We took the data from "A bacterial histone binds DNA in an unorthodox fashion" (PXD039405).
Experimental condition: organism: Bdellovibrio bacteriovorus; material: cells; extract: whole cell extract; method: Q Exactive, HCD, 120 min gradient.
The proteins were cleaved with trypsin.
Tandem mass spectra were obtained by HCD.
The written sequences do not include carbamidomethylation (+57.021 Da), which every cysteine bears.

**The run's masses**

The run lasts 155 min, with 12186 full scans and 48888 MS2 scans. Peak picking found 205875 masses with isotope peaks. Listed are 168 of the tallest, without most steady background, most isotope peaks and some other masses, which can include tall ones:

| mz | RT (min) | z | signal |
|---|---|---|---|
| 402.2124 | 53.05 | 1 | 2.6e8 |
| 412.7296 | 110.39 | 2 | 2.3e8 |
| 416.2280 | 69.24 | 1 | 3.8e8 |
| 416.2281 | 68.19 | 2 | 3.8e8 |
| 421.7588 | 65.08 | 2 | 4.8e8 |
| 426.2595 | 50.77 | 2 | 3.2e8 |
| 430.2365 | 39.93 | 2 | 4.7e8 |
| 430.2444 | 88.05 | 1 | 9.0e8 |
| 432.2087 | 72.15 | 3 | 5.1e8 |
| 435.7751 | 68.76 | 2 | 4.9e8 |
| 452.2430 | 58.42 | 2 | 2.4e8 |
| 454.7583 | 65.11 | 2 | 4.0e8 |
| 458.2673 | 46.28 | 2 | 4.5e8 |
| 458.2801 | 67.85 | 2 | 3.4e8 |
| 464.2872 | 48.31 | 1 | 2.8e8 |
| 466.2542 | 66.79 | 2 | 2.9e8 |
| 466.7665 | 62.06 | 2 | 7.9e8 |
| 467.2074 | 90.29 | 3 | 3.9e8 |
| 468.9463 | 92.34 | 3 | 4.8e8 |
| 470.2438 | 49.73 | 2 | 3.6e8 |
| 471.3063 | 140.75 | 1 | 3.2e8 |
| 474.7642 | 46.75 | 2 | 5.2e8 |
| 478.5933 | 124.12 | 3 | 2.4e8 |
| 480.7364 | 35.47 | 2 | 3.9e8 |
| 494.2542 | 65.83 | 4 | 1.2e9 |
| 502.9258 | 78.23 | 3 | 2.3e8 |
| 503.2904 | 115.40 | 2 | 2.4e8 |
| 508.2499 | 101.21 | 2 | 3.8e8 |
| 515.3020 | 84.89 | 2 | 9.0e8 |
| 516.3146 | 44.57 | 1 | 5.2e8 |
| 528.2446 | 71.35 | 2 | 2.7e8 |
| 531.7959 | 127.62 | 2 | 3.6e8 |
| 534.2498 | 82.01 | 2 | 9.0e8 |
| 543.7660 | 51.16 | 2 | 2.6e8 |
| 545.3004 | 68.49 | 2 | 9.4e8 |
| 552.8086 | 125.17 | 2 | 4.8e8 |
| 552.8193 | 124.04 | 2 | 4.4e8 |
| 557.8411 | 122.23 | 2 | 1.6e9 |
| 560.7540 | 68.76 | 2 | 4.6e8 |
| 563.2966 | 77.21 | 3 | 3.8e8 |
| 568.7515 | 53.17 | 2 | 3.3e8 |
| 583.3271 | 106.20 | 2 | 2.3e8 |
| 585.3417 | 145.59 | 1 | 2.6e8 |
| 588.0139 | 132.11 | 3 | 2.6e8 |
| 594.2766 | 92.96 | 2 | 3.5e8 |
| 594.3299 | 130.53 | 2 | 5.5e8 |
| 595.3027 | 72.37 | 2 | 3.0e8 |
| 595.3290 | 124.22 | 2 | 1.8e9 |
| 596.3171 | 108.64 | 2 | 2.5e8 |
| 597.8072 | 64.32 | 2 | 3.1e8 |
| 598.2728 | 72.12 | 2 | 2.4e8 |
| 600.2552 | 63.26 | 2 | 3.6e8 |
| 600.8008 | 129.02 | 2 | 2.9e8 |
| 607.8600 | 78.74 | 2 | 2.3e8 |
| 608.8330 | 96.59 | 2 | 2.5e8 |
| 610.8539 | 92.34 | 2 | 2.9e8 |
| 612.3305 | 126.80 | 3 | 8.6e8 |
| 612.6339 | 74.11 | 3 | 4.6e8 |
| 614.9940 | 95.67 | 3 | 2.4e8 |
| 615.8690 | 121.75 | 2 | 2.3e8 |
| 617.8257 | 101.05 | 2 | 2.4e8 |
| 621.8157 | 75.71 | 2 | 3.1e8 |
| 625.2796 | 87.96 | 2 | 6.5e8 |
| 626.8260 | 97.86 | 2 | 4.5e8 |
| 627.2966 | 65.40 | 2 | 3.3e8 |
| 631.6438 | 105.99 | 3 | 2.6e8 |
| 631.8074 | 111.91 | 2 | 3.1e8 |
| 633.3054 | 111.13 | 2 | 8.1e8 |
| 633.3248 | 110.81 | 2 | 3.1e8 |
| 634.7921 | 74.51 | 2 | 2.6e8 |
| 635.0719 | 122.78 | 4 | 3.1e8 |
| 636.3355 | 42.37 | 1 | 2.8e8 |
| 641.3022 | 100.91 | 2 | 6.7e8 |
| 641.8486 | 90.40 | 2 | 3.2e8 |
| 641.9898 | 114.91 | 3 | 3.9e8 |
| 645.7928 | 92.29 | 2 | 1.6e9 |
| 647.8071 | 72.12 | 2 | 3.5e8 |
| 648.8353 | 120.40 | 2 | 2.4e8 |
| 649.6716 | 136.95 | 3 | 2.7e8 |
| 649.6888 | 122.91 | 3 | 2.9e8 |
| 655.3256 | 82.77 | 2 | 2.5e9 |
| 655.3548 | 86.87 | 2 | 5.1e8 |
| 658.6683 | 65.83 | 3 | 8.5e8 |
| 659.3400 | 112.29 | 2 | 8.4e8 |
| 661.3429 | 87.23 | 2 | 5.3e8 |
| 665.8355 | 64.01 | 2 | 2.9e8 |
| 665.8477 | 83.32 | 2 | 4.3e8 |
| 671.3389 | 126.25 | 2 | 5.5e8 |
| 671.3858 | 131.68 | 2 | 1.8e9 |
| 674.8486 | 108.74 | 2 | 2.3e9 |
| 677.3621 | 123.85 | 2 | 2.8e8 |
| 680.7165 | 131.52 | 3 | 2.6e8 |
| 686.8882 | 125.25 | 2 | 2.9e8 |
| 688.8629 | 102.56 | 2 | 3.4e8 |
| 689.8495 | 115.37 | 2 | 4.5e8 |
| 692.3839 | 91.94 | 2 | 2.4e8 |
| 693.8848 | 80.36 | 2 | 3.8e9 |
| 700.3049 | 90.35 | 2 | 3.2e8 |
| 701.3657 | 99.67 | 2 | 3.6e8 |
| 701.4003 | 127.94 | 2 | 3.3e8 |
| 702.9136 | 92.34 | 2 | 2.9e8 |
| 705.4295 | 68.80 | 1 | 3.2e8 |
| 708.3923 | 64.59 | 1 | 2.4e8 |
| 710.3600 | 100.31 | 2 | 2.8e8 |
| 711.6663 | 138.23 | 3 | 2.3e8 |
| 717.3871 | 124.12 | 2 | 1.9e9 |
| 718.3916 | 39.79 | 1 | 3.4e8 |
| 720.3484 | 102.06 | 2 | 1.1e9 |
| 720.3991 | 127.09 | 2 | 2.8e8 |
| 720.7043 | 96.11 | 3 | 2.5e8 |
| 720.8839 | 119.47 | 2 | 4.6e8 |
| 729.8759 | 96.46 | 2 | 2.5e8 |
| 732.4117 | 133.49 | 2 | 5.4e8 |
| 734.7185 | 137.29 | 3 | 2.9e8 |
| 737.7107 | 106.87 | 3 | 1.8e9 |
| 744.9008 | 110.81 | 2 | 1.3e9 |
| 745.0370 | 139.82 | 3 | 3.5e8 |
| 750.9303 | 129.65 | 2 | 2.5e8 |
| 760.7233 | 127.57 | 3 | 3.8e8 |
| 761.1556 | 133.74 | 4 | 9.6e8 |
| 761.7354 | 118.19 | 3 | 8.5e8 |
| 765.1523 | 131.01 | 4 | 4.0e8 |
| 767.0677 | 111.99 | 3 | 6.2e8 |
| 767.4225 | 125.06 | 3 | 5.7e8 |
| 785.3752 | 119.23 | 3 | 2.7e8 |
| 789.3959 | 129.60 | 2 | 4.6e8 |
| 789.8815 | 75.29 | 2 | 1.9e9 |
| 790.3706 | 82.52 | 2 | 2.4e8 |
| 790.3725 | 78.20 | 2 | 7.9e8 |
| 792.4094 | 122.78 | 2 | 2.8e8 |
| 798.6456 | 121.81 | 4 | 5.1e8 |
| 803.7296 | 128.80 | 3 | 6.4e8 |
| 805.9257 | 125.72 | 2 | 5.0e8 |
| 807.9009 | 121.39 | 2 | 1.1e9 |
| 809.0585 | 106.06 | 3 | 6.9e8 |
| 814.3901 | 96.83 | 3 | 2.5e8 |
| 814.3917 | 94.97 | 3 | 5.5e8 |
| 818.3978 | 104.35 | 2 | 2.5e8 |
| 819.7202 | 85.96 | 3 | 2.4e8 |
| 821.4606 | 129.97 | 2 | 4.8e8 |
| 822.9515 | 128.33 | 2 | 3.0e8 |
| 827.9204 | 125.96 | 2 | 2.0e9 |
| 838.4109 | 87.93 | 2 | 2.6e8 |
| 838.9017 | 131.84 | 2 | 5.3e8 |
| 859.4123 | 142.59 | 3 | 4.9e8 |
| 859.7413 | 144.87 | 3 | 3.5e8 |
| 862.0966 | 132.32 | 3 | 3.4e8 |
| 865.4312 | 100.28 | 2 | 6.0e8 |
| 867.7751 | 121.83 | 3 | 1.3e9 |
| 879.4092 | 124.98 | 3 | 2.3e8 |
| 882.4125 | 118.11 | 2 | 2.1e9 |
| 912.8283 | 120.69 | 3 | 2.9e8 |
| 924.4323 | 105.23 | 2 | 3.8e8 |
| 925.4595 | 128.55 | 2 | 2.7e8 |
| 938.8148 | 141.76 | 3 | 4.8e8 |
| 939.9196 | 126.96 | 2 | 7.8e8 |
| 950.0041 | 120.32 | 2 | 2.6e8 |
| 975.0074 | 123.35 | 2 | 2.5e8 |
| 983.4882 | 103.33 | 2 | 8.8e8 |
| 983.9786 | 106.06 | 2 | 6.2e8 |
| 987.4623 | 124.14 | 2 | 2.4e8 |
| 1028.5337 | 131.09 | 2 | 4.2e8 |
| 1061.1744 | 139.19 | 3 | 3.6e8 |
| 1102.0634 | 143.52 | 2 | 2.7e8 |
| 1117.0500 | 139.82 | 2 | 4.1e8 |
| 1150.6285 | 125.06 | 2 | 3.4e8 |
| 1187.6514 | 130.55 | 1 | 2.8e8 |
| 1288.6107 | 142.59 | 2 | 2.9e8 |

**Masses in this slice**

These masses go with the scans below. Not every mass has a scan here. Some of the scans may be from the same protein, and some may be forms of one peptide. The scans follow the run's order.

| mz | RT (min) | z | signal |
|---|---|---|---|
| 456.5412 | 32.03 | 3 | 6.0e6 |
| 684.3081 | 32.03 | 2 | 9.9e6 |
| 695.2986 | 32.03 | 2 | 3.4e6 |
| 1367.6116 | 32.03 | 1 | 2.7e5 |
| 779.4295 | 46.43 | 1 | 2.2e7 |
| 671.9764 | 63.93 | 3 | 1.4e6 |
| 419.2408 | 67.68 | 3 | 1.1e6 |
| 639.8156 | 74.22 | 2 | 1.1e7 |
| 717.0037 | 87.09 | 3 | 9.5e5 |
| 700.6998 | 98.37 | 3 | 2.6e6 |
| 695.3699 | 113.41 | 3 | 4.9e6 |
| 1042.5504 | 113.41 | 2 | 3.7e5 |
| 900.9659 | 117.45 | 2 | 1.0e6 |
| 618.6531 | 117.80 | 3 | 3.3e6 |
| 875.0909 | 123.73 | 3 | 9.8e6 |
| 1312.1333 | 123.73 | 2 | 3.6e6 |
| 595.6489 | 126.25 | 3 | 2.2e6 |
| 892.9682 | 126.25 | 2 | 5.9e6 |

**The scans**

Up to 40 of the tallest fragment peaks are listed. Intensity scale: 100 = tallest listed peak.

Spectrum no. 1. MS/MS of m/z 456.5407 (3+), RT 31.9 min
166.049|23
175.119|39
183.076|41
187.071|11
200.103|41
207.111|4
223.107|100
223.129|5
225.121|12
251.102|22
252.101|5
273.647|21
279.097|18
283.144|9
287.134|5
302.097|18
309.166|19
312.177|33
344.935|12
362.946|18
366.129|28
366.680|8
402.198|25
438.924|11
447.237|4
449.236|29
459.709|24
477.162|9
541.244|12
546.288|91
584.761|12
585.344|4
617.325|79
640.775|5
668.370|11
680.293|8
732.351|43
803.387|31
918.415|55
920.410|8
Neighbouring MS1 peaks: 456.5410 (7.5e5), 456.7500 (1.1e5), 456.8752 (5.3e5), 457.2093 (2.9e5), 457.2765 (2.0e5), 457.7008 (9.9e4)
Sequence: AQSYDADAPHHR
Confidence: almost certain
Marked peaks:
y1+	175.119
y2+	312.177
y3+	449.236
y3++	225.121
y4+	546.288
y4++	273.647
y5+	617.325
y5++	309.166
y6+	732.351
y6++	366.680
y7+	803.387
y7++	402.198
y8+	918.415
y8++	459.709
y9++	541.244
y10++	584.761
b2+	200.103
b3+	287.134
b2-NH3+	183.076
int. DA	187.071
int. SY-CO	223.107
int. SY	251.102
int. YD	279.097
int. DAD	302.097
int. SYD	366.129

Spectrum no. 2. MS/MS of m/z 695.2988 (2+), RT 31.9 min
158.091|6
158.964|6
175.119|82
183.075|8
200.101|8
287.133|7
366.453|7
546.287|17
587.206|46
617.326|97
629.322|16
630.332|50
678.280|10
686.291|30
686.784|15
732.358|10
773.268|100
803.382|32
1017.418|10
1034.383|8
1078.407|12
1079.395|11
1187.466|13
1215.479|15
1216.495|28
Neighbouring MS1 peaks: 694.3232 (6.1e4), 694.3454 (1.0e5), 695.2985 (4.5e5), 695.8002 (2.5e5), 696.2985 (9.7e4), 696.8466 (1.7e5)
Against scan 1, the neutral mass is about 21.98 Da heavier. The peaks in common include scan 1's b2+, b3+, y1+, y4+, y5+, y6+ and y7+.
Sequence: AQSYDADAPHHR + a sodium ion in place of a proton (+21.982 Da) (site open)
Confidence: highly likely
Marked peaks:
y1+	175.119
y4+	546.287
y5+	617.326
y6+	732.358
y7+	803.382
b2+	200.101
b3+	287.133
b5+	587.206
b7+	773.268
b10+	1078.407
b11+	1215.479
y1-NH3+	158.091
b2-NH3+	183.075
p-H2O++	686.291
p-NH3++	686.784

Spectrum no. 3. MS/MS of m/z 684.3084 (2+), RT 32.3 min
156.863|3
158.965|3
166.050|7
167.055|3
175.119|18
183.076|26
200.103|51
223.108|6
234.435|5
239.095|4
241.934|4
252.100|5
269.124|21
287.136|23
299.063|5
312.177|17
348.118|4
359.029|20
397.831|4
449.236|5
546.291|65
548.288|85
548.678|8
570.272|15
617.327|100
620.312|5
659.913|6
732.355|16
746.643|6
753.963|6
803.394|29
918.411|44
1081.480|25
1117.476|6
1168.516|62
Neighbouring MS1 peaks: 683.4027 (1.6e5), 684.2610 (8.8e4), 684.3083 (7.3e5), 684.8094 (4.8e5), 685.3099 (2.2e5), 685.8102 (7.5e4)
Same neutral mass as scan 1, in a different charge state and at about the same time. Shared peaks include scan 1's y1+, y2+, y3+, y4+, y5+, y6+, y7+ and y8+.
Sequence: AQSYDADAPHHR
Confidence: almost certain
Marked peaks:
y1+	175.119
y2+	312.177
y3+	449.236
y4+	546.291
y5+	617.327
y6+	732.355
y7+	803.394
y8+	918.411
y9+	1081.480
y10+	1168.516
b2+	200.103
b3+	287.136
b2-NH3+	183.076
b3-H2O+	269.124

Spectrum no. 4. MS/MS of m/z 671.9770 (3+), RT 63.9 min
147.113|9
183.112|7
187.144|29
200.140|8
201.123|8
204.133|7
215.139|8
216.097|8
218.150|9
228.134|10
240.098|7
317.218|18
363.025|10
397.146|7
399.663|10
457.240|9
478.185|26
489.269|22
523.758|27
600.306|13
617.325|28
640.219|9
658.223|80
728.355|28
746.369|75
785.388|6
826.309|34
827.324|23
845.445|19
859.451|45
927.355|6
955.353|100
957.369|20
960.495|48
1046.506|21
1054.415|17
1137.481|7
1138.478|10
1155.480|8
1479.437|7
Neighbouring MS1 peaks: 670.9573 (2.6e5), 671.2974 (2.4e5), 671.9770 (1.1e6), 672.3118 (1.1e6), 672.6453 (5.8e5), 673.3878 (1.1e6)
Sequence: TCSHGDPAEVTLEQGDVAK
Confidence: almost certain
Marked peaks:
y1+	147.113
y2+	218.150
y3+	317.218
y5+	489.269
y6+	617.325
y7+	746.369
y8+	859.451
y9+	960.495
b6+	658.223
b8+	826.309
b9+	955.353
b9++	478.185
b10+	1054.415
b11+	1155.480
y2-H2O+	200.140
y2-NH3+	201.123
y6-NH3+	600.306
y7-H2O+	728.355
b6-H2O+	640.219
b11-H2O+	1137.481
a9+	927.355
int. TL-CO	187.144
int. TL	215.139
int. SHGD	397.146
b11-H2O+ isotope	1138.478

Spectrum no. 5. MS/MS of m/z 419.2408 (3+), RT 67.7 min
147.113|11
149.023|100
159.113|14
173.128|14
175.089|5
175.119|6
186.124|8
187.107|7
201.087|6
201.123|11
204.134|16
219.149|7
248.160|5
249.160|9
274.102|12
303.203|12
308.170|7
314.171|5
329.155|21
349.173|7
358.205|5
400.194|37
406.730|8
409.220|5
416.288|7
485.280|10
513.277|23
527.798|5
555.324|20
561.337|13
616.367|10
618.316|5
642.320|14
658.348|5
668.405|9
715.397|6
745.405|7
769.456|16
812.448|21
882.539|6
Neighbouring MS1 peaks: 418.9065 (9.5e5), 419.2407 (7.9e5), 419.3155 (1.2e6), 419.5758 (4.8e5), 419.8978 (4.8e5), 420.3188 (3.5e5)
Sequence: VTGDLTIHGITK picked at isotope +1
Confidence: more likely than not
Marked peaks:
y1+	147.113
y2+	248.160
y5+	555.324
y6+	668.405
y7+	769.456
y8+	882.539
y10++	527.798
b2+	201.123
a2+	173.128

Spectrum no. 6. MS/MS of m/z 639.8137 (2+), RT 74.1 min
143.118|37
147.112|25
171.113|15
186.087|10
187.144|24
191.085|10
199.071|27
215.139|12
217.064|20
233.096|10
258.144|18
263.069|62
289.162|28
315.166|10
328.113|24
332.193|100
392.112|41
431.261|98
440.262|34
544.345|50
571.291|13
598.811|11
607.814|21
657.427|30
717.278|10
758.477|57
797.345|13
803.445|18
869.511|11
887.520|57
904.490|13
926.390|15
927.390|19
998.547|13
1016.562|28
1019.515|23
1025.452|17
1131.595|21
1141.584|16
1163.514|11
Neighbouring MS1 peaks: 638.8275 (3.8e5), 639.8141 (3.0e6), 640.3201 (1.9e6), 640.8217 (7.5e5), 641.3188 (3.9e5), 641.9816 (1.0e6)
Sequence: M[Oxidation]DEETLIVGQK
Confidence: almost certain
Marked peaks:
y1+	147.112
y3+	332.193
y4+	431.261
y5+	544.345
y6+	657.427
y7+	758.477
y8+	887.520
y9+	1016.562
y10+	1131.595
b2+	263.069
b3+	392.112
y2-NH3+	258.144
y3-NH3+	315.166
y8-H2O+	869.511
y9-H2O+	998.547
b2-CH4SO+	199.071
b3-CH4SO+	328.113
b6-H2O+	717.278
p-CH4SO++	607.814
int. GQ	186.087
int. TL-CO	187.144
int. TL	215.139

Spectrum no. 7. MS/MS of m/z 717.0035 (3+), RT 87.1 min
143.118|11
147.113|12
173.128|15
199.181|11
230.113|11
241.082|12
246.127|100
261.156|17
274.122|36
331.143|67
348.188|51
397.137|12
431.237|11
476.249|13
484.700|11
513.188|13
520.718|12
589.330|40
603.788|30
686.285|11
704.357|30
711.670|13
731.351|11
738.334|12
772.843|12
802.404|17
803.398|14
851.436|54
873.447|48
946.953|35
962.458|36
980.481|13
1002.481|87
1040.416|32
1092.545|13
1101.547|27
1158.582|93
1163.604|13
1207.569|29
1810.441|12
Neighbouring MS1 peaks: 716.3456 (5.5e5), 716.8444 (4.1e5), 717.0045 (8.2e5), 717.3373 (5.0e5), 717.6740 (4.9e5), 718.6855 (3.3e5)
Sequence: QESSLGSHCALQFDLQSGGK
Confidence: highly likely
Marked peaks:
y1+	147.113
y3+	261.156
y4+	348.188
y5+	476.249
y6+	589.330
y7+	704.357
y11+	1163.604
y9-NH3+	962.458
b2-NH3+	241.082
b9-H2O++	484.700
b10-NH3+	1040.416
a2+	230.113

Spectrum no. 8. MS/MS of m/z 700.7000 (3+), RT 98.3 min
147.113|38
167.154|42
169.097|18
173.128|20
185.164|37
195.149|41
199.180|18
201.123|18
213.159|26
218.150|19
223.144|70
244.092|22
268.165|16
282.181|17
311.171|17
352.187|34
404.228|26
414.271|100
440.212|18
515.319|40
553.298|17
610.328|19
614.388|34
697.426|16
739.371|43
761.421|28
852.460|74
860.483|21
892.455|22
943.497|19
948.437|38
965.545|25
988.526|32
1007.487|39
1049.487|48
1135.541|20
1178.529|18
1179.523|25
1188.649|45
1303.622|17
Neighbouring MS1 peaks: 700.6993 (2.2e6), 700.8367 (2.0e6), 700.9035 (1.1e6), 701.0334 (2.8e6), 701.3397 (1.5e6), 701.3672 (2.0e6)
Sequence: GNKPNVELIQDMM[Oxidation]VTPAVK
Confidence: highly likely
Marked peaks:
y1+	147.113
y4+	414.271
y5+	515.319
y6+	614.388
y7+	761.421
y8+	892.455
y9+	1007.487
y10+	1135.541
b6+	610.328
b7+	739.371
b8+	852.460
b9+	965.545
y7-CH4SO+	697.426
int. PAV	268.165
int. PNV	311.171
int. PNVE	440.212
int. PNVEL	553.298

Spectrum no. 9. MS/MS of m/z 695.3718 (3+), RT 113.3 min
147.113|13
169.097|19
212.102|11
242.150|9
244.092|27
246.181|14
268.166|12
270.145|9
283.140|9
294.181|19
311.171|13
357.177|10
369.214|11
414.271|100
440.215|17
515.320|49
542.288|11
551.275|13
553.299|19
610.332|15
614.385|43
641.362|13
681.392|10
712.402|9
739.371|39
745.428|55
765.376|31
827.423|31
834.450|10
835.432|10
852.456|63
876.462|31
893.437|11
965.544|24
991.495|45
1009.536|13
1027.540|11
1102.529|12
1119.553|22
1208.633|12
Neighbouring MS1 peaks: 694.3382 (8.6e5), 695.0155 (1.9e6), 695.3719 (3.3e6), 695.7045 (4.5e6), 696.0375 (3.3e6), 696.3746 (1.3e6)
Relative to scan 8, this peptide measures about 15.98 Da lighter. Shared peaks include that scan's b6+, b7+, b8+, b9+, y1+, y4+, y5+ and y6+. Shifted by that mass: scan 8's y7+ to 745.428, y8+ to 876.462, y9+ to 991.495, y10+ to 1119.553.
Sequence: GNKPNVELIQDMMVTPAVK
Confidence: highly likely
Marked peaks:
y1+	147.113
y2+	246.181
y4+	414.271
y5+	515.320
y6+	614.385
y7+	745.428
y8+	876.462
y9+	991.495
y10+	1119.553
b6+	610.332
b7+	739.371
b8+	852.456
b9+	965.544
b11+	1208.633
y10-NH3+	1102.529
y10-H2O++	551.275
b3-NH3+	283.140
b8-H2O+	834.450
b8-NH3+	835.432
int. PA	169.097
int. PN	212.102
int. IQ	242.150
int. QD	244.092
int. PAV	268.166
int. TPA	270.145
int. PNV	311.171
int. IQD	357.177
int. VTPA	369.214
int. PNVE	440.215
int. PNVEL	553.299
Looks chimeric with: KGGGEIVADLSYQAGDIDFK/3 at m/z 695.02, with y2+ 294.181, b7+ 641.362, b8+ 712.402, y7+ 765.376, b9+ 827.423, y8+ 893.437, b11+ 1027.540

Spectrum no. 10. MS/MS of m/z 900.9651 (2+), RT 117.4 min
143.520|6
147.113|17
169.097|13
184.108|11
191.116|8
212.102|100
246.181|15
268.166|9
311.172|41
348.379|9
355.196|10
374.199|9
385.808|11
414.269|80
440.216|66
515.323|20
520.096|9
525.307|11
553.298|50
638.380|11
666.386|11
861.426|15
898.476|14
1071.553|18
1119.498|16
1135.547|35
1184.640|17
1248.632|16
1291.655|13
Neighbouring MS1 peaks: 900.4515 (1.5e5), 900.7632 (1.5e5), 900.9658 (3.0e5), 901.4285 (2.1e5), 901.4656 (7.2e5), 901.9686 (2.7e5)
Relative to scan 8, this peptide measures about 299.16 Da lighter. Shared peaks include that scan's y1+, y4+, y5+ and y10+. Moved by the same mass: that scan's b6+ to 311.172 (b3+ here), b7+ to 440.216 (b4+ here), b8+ to 553.298 (b5+ here), b9+ to 666.386 (b6+ here).
Sequence: PNVELIQDM[Oxidation]MVTPAVK
Confidence: about even
Other possibilities: PNVELIQDMM[Oxidation]VTPAVK, less likely
These differ only in where the modification sits.
Marked peaks (first sequence):
y1+	147.113
y2+	246.181
y4+	414.269
y5+	515.323
y10+	1135.547
y11+	1248.632
b2+	212.102
b3+	311.172
b4+	440.216
b5+	553.298
b6+	666.386
y10-CH4SO+	1071.553
y11-CH4SO+	1184.640
a2+	184.108
int. PA	169.097
int. PAV	268.166

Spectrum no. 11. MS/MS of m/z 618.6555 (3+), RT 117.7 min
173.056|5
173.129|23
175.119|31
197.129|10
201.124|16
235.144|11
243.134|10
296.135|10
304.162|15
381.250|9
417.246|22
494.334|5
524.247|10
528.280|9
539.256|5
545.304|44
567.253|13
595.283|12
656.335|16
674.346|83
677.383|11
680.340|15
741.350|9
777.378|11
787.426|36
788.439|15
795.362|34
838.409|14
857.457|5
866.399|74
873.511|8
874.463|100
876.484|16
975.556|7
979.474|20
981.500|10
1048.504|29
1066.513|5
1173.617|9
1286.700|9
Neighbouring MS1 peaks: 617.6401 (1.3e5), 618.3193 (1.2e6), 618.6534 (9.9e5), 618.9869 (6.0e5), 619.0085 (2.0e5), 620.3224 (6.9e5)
Sequence: DGVSAHLDAISLEQLER picked at isotope +1
Confidence: almost certain
Marked peaks:
y1+	175.119
y2+	304.162
y3+	417.246
y4+	545.304
y5+	674.346
y6+	787.426
y7+	874.463
y10+	1173.617
y11+	1286.700
b2+	173.056
b6+	567.253
b7+	680.340
b8+	795.362
b9+	866.399
b10+	979.474
b11+	1066.513
y4-NH3+	528.280
y5-H2O+	656.335
b11-H2O+	1048.504
a6+	539.256
a9+	838.409
int. IS-CO	173.129
int. IS	201.124
int. LE	243.134
int. SAH	296.135

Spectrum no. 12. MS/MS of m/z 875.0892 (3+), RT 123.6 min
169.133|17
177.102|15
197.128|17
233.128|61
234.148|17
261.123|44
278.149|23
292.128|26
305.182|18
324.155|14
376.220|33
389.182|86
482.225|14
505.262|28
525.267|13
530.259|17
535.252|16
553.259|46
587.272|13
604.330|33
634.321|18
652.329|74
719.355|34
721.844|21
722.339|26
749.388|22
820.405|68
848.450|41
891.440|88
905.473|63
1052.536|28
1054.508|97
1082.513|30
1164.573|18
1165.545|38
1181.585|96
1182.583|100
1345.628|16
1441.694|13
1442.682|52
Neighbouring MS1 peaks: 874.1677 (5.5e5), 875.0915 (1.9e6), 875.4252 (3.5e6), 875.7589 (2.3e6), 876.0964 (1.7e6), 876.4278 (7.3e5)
Sequence: VPPEGTAPVGFEPYQYATDVEAASK
Confidence: highly likely
Marked peaks:
y3+	305.182
y4+	376.220
y5+	505.262
y6+	604.330
y7+	719.355
y8+	820.405
y9+	891.440
y10+	1054.508
y12+	1345.628
y13+	1442.682
y13++	721.844
y22++	1165.545
b2+	197.128
b7+	652.329
b8+	749.388
b9+	848.450
b10+	905.473
b11+	1052.536
b12+	1181.585
b14+	1441.694
b7-H2O+	634.321
a2+	169.133
int. PY-CO	233.128
int. PY	261.123
int. YQ	292.128
int. PPE	324.155
int. PYQ	389.182
int. PPEGT	482.225
int. PVGFE	530.259
int. PPEGTA	553.259
y13++ isotope	722.339
b12+ isotope	1182.583

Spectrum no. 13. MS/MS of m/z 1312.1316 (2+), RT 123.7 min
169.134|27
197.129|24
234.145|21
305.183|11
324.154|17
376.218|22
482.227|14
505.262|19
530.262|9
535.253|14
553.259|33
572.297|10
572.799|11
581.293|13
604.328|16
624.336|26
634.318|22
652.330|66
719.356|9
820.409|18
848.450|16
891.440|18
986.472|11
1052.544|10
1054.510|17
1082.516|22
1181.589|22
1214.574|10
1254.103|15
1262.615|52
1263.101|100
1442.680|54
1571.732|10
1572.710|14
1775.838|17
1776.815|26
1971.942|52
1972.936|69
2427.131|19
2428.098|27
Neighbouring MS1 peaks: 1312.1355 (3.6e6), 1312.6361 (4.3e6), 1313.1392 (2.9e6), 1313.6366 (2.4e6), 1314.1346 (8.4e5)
The same neutral mass as scan 12, at another charge and at about the same time. The peaks in common include that scan's y4+, y5+, y6+, y7+, y8+, y9+, y10+ and y13+.
Sequence: VPPEGTAPVGFEPYQYATDVEAASK
Confidence: almost certain
Marked peaks:
y2+	234.145
y3+	305.183
y4+	376.218
y5+	505.262
y6+	604.328
y7+	719.356
y8+	820.409
y9+	891.440
y10+	1054.510
y13+	1442.680
y14+	1571.732
y16+	1775.838
y18+	1971.942
y18++	986.472
y23+	2427.131
y24++	1262.615
b2+	197.129
b6+	581.293
b7+	652.330
b9+	848.450
b11+	1052.544
b12+	1181.589
y24-NH3++	1254.103
b7-H2O+	634.318
a2+	169.134
a7+	624.336
int. PPE	324.154
int. PPEGT	482.227
int. PVGFE	530.262
int. PPEGTA	553.259
y18+ isotope	1972.936

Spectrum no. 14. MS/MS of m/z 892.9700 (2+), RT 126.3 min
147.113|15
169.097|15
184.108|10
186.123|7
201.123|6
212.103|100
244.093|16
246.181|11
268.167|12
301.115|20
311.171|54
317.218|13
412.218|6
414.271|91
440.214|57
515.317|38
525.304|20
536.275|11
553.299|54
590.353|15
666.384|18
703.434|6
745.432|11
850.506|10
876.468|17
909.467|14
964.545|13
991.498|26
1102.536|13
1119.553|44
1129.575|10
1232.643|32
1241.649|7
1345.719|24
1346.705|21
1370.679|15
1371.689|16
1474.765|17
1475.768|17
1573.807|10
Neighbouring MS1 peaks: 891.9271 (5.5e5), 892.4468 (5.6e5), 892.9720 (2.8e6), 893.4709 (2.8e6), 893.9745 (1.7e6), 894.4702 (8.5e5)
Compared with scan 9, this peptide measures about 299.17 Da lighter. The peaks in common include that scan's y1+, y2+, y4+, y5+, y7+, y8+, y9+ and y10+. Moved by the same mass: that scan's b6+ to 311.171 (b3+ here), b7+ to 440.214 (b4+ here), b8+ to 553.299 (b5+ here), b9+ to 666.384 (b6+ here), b11+ to 909.467 (b8+ here).
Sequence: PNVELIQDMMVTPAVK
Confidence: almost certain
Marked peaks:
y1+	147.113
y2+	246.181
y3+	317.218
y4+	414.271
y5+	515.317
y7+	745.432
y8+	876.468
y9+	991.498
y10+	1119.553
y11+	1232.643
y12+	1345.719
y13+	1474.765
b2+	212.103
b3+	311.171
b4+	440.214
b5+	553.299
b6+	666.384
b8+	909.467
y10-NH3+	1102.536
b5-NH3+	536.275
a2+	184.108
a4+	412.218
a5+	525.304
int. PA	169.097
int. VT	201.123
int. QD	244.093
int. PAV	268.167
y13+ isotope	1475.768

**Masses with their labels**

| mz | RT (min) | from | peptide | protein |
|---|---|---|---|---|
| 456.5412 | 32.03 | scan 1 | AQSYDADAPHHR | Cytochrome c domain-containing protein (Q6MML6) |
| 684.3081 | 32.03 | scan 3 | AQSYDADAPHHR | Cytochrome c domain-containing protein (Q6MML6) |
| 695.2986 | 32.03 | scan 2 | AQSYDADAPHHR with a sodium ion in place of a proton (+21.982 Da) (unlocalised) | Cytochrome c domain-containing protein (Q6MML6) |
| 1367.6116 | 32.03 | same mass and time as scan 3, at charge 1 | AQSYDADAPHHR | Cytochrome c domain-containing protein (Q6MML6) |
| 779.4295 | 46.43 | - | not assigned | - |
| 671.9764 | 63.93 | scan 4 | TCSHGDPAEVTLEQGDVAK | hyuB |
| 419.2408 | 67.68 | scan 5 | VTGDLTIHGITK picked at isotope +1 (uncertain) | - |
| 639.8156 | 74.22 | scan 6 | M[Oxidation]DEETLIVGQK | Cytochrome c domain-containing protein (Q6MML6) |
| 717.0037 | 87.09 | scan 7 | QESSLGSHCALQFDLQSGGK | hyuB |
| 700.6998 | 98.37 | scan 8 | GNKPNVELIQDMM[Oxidation]VTPAVK | Cytochrome c domain-containing protein (Q6MML6) |
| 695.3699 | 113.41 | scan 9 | GNKPNVELIQDMMVTPAVK | Cytochrome c domain-containing protein (Q6MML6) |
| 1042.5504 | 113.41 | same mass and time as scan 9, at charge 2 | GNKPNVELIQDMMVTPAVK | Cytochrome c domain-containing protein (Q6MML6) |
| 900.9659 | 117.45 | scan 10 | PNVELIQDM[Oxidation]MVTPAVK (site uncertain) | Cytochrome c domain-containing protein (Q6MML6) |
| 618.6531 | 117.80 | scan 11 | DGVSAHLDAISLEQLER picked at isotope +1 | hyuB |
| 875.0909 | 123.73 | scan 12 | VPPEGTAPVGFEPYQYATDVEAASK | Cytochrome c domain-containing protein (Q6MML6) |
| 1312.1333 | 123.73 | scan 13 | VPPEGTAPVGFEPYQYATDVEAASK | Cytochrome c domain-containing protein (Q6MML6) |
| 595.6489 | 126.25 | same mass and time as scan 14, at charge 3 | PNVELIQDMMVTPAVK | Cytochrome c domain-containing protein (Q6MML6) |
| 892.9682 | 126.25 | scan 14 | PNVELIQDMMVTPAVK | Cytochrome c domain-containing protein (Q6MML6) |

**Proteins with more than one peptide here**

- Scans 1, 2, 3, 6, 8, 9, 10, 12, 13 and 14: 5 peptides of Cytochrome c domain-containing protein (Bd1611, Q6MML6). These scans cover residues 28-58, 62-86 and 96-106 of its 193 residues.
- Scans 4, 7 and 11: 3 peptides of N-methylhydantoinase B (hyuB, Q6MP11). These scans cover residues 311-330, 347-363 and 418-436 of its 466 residues.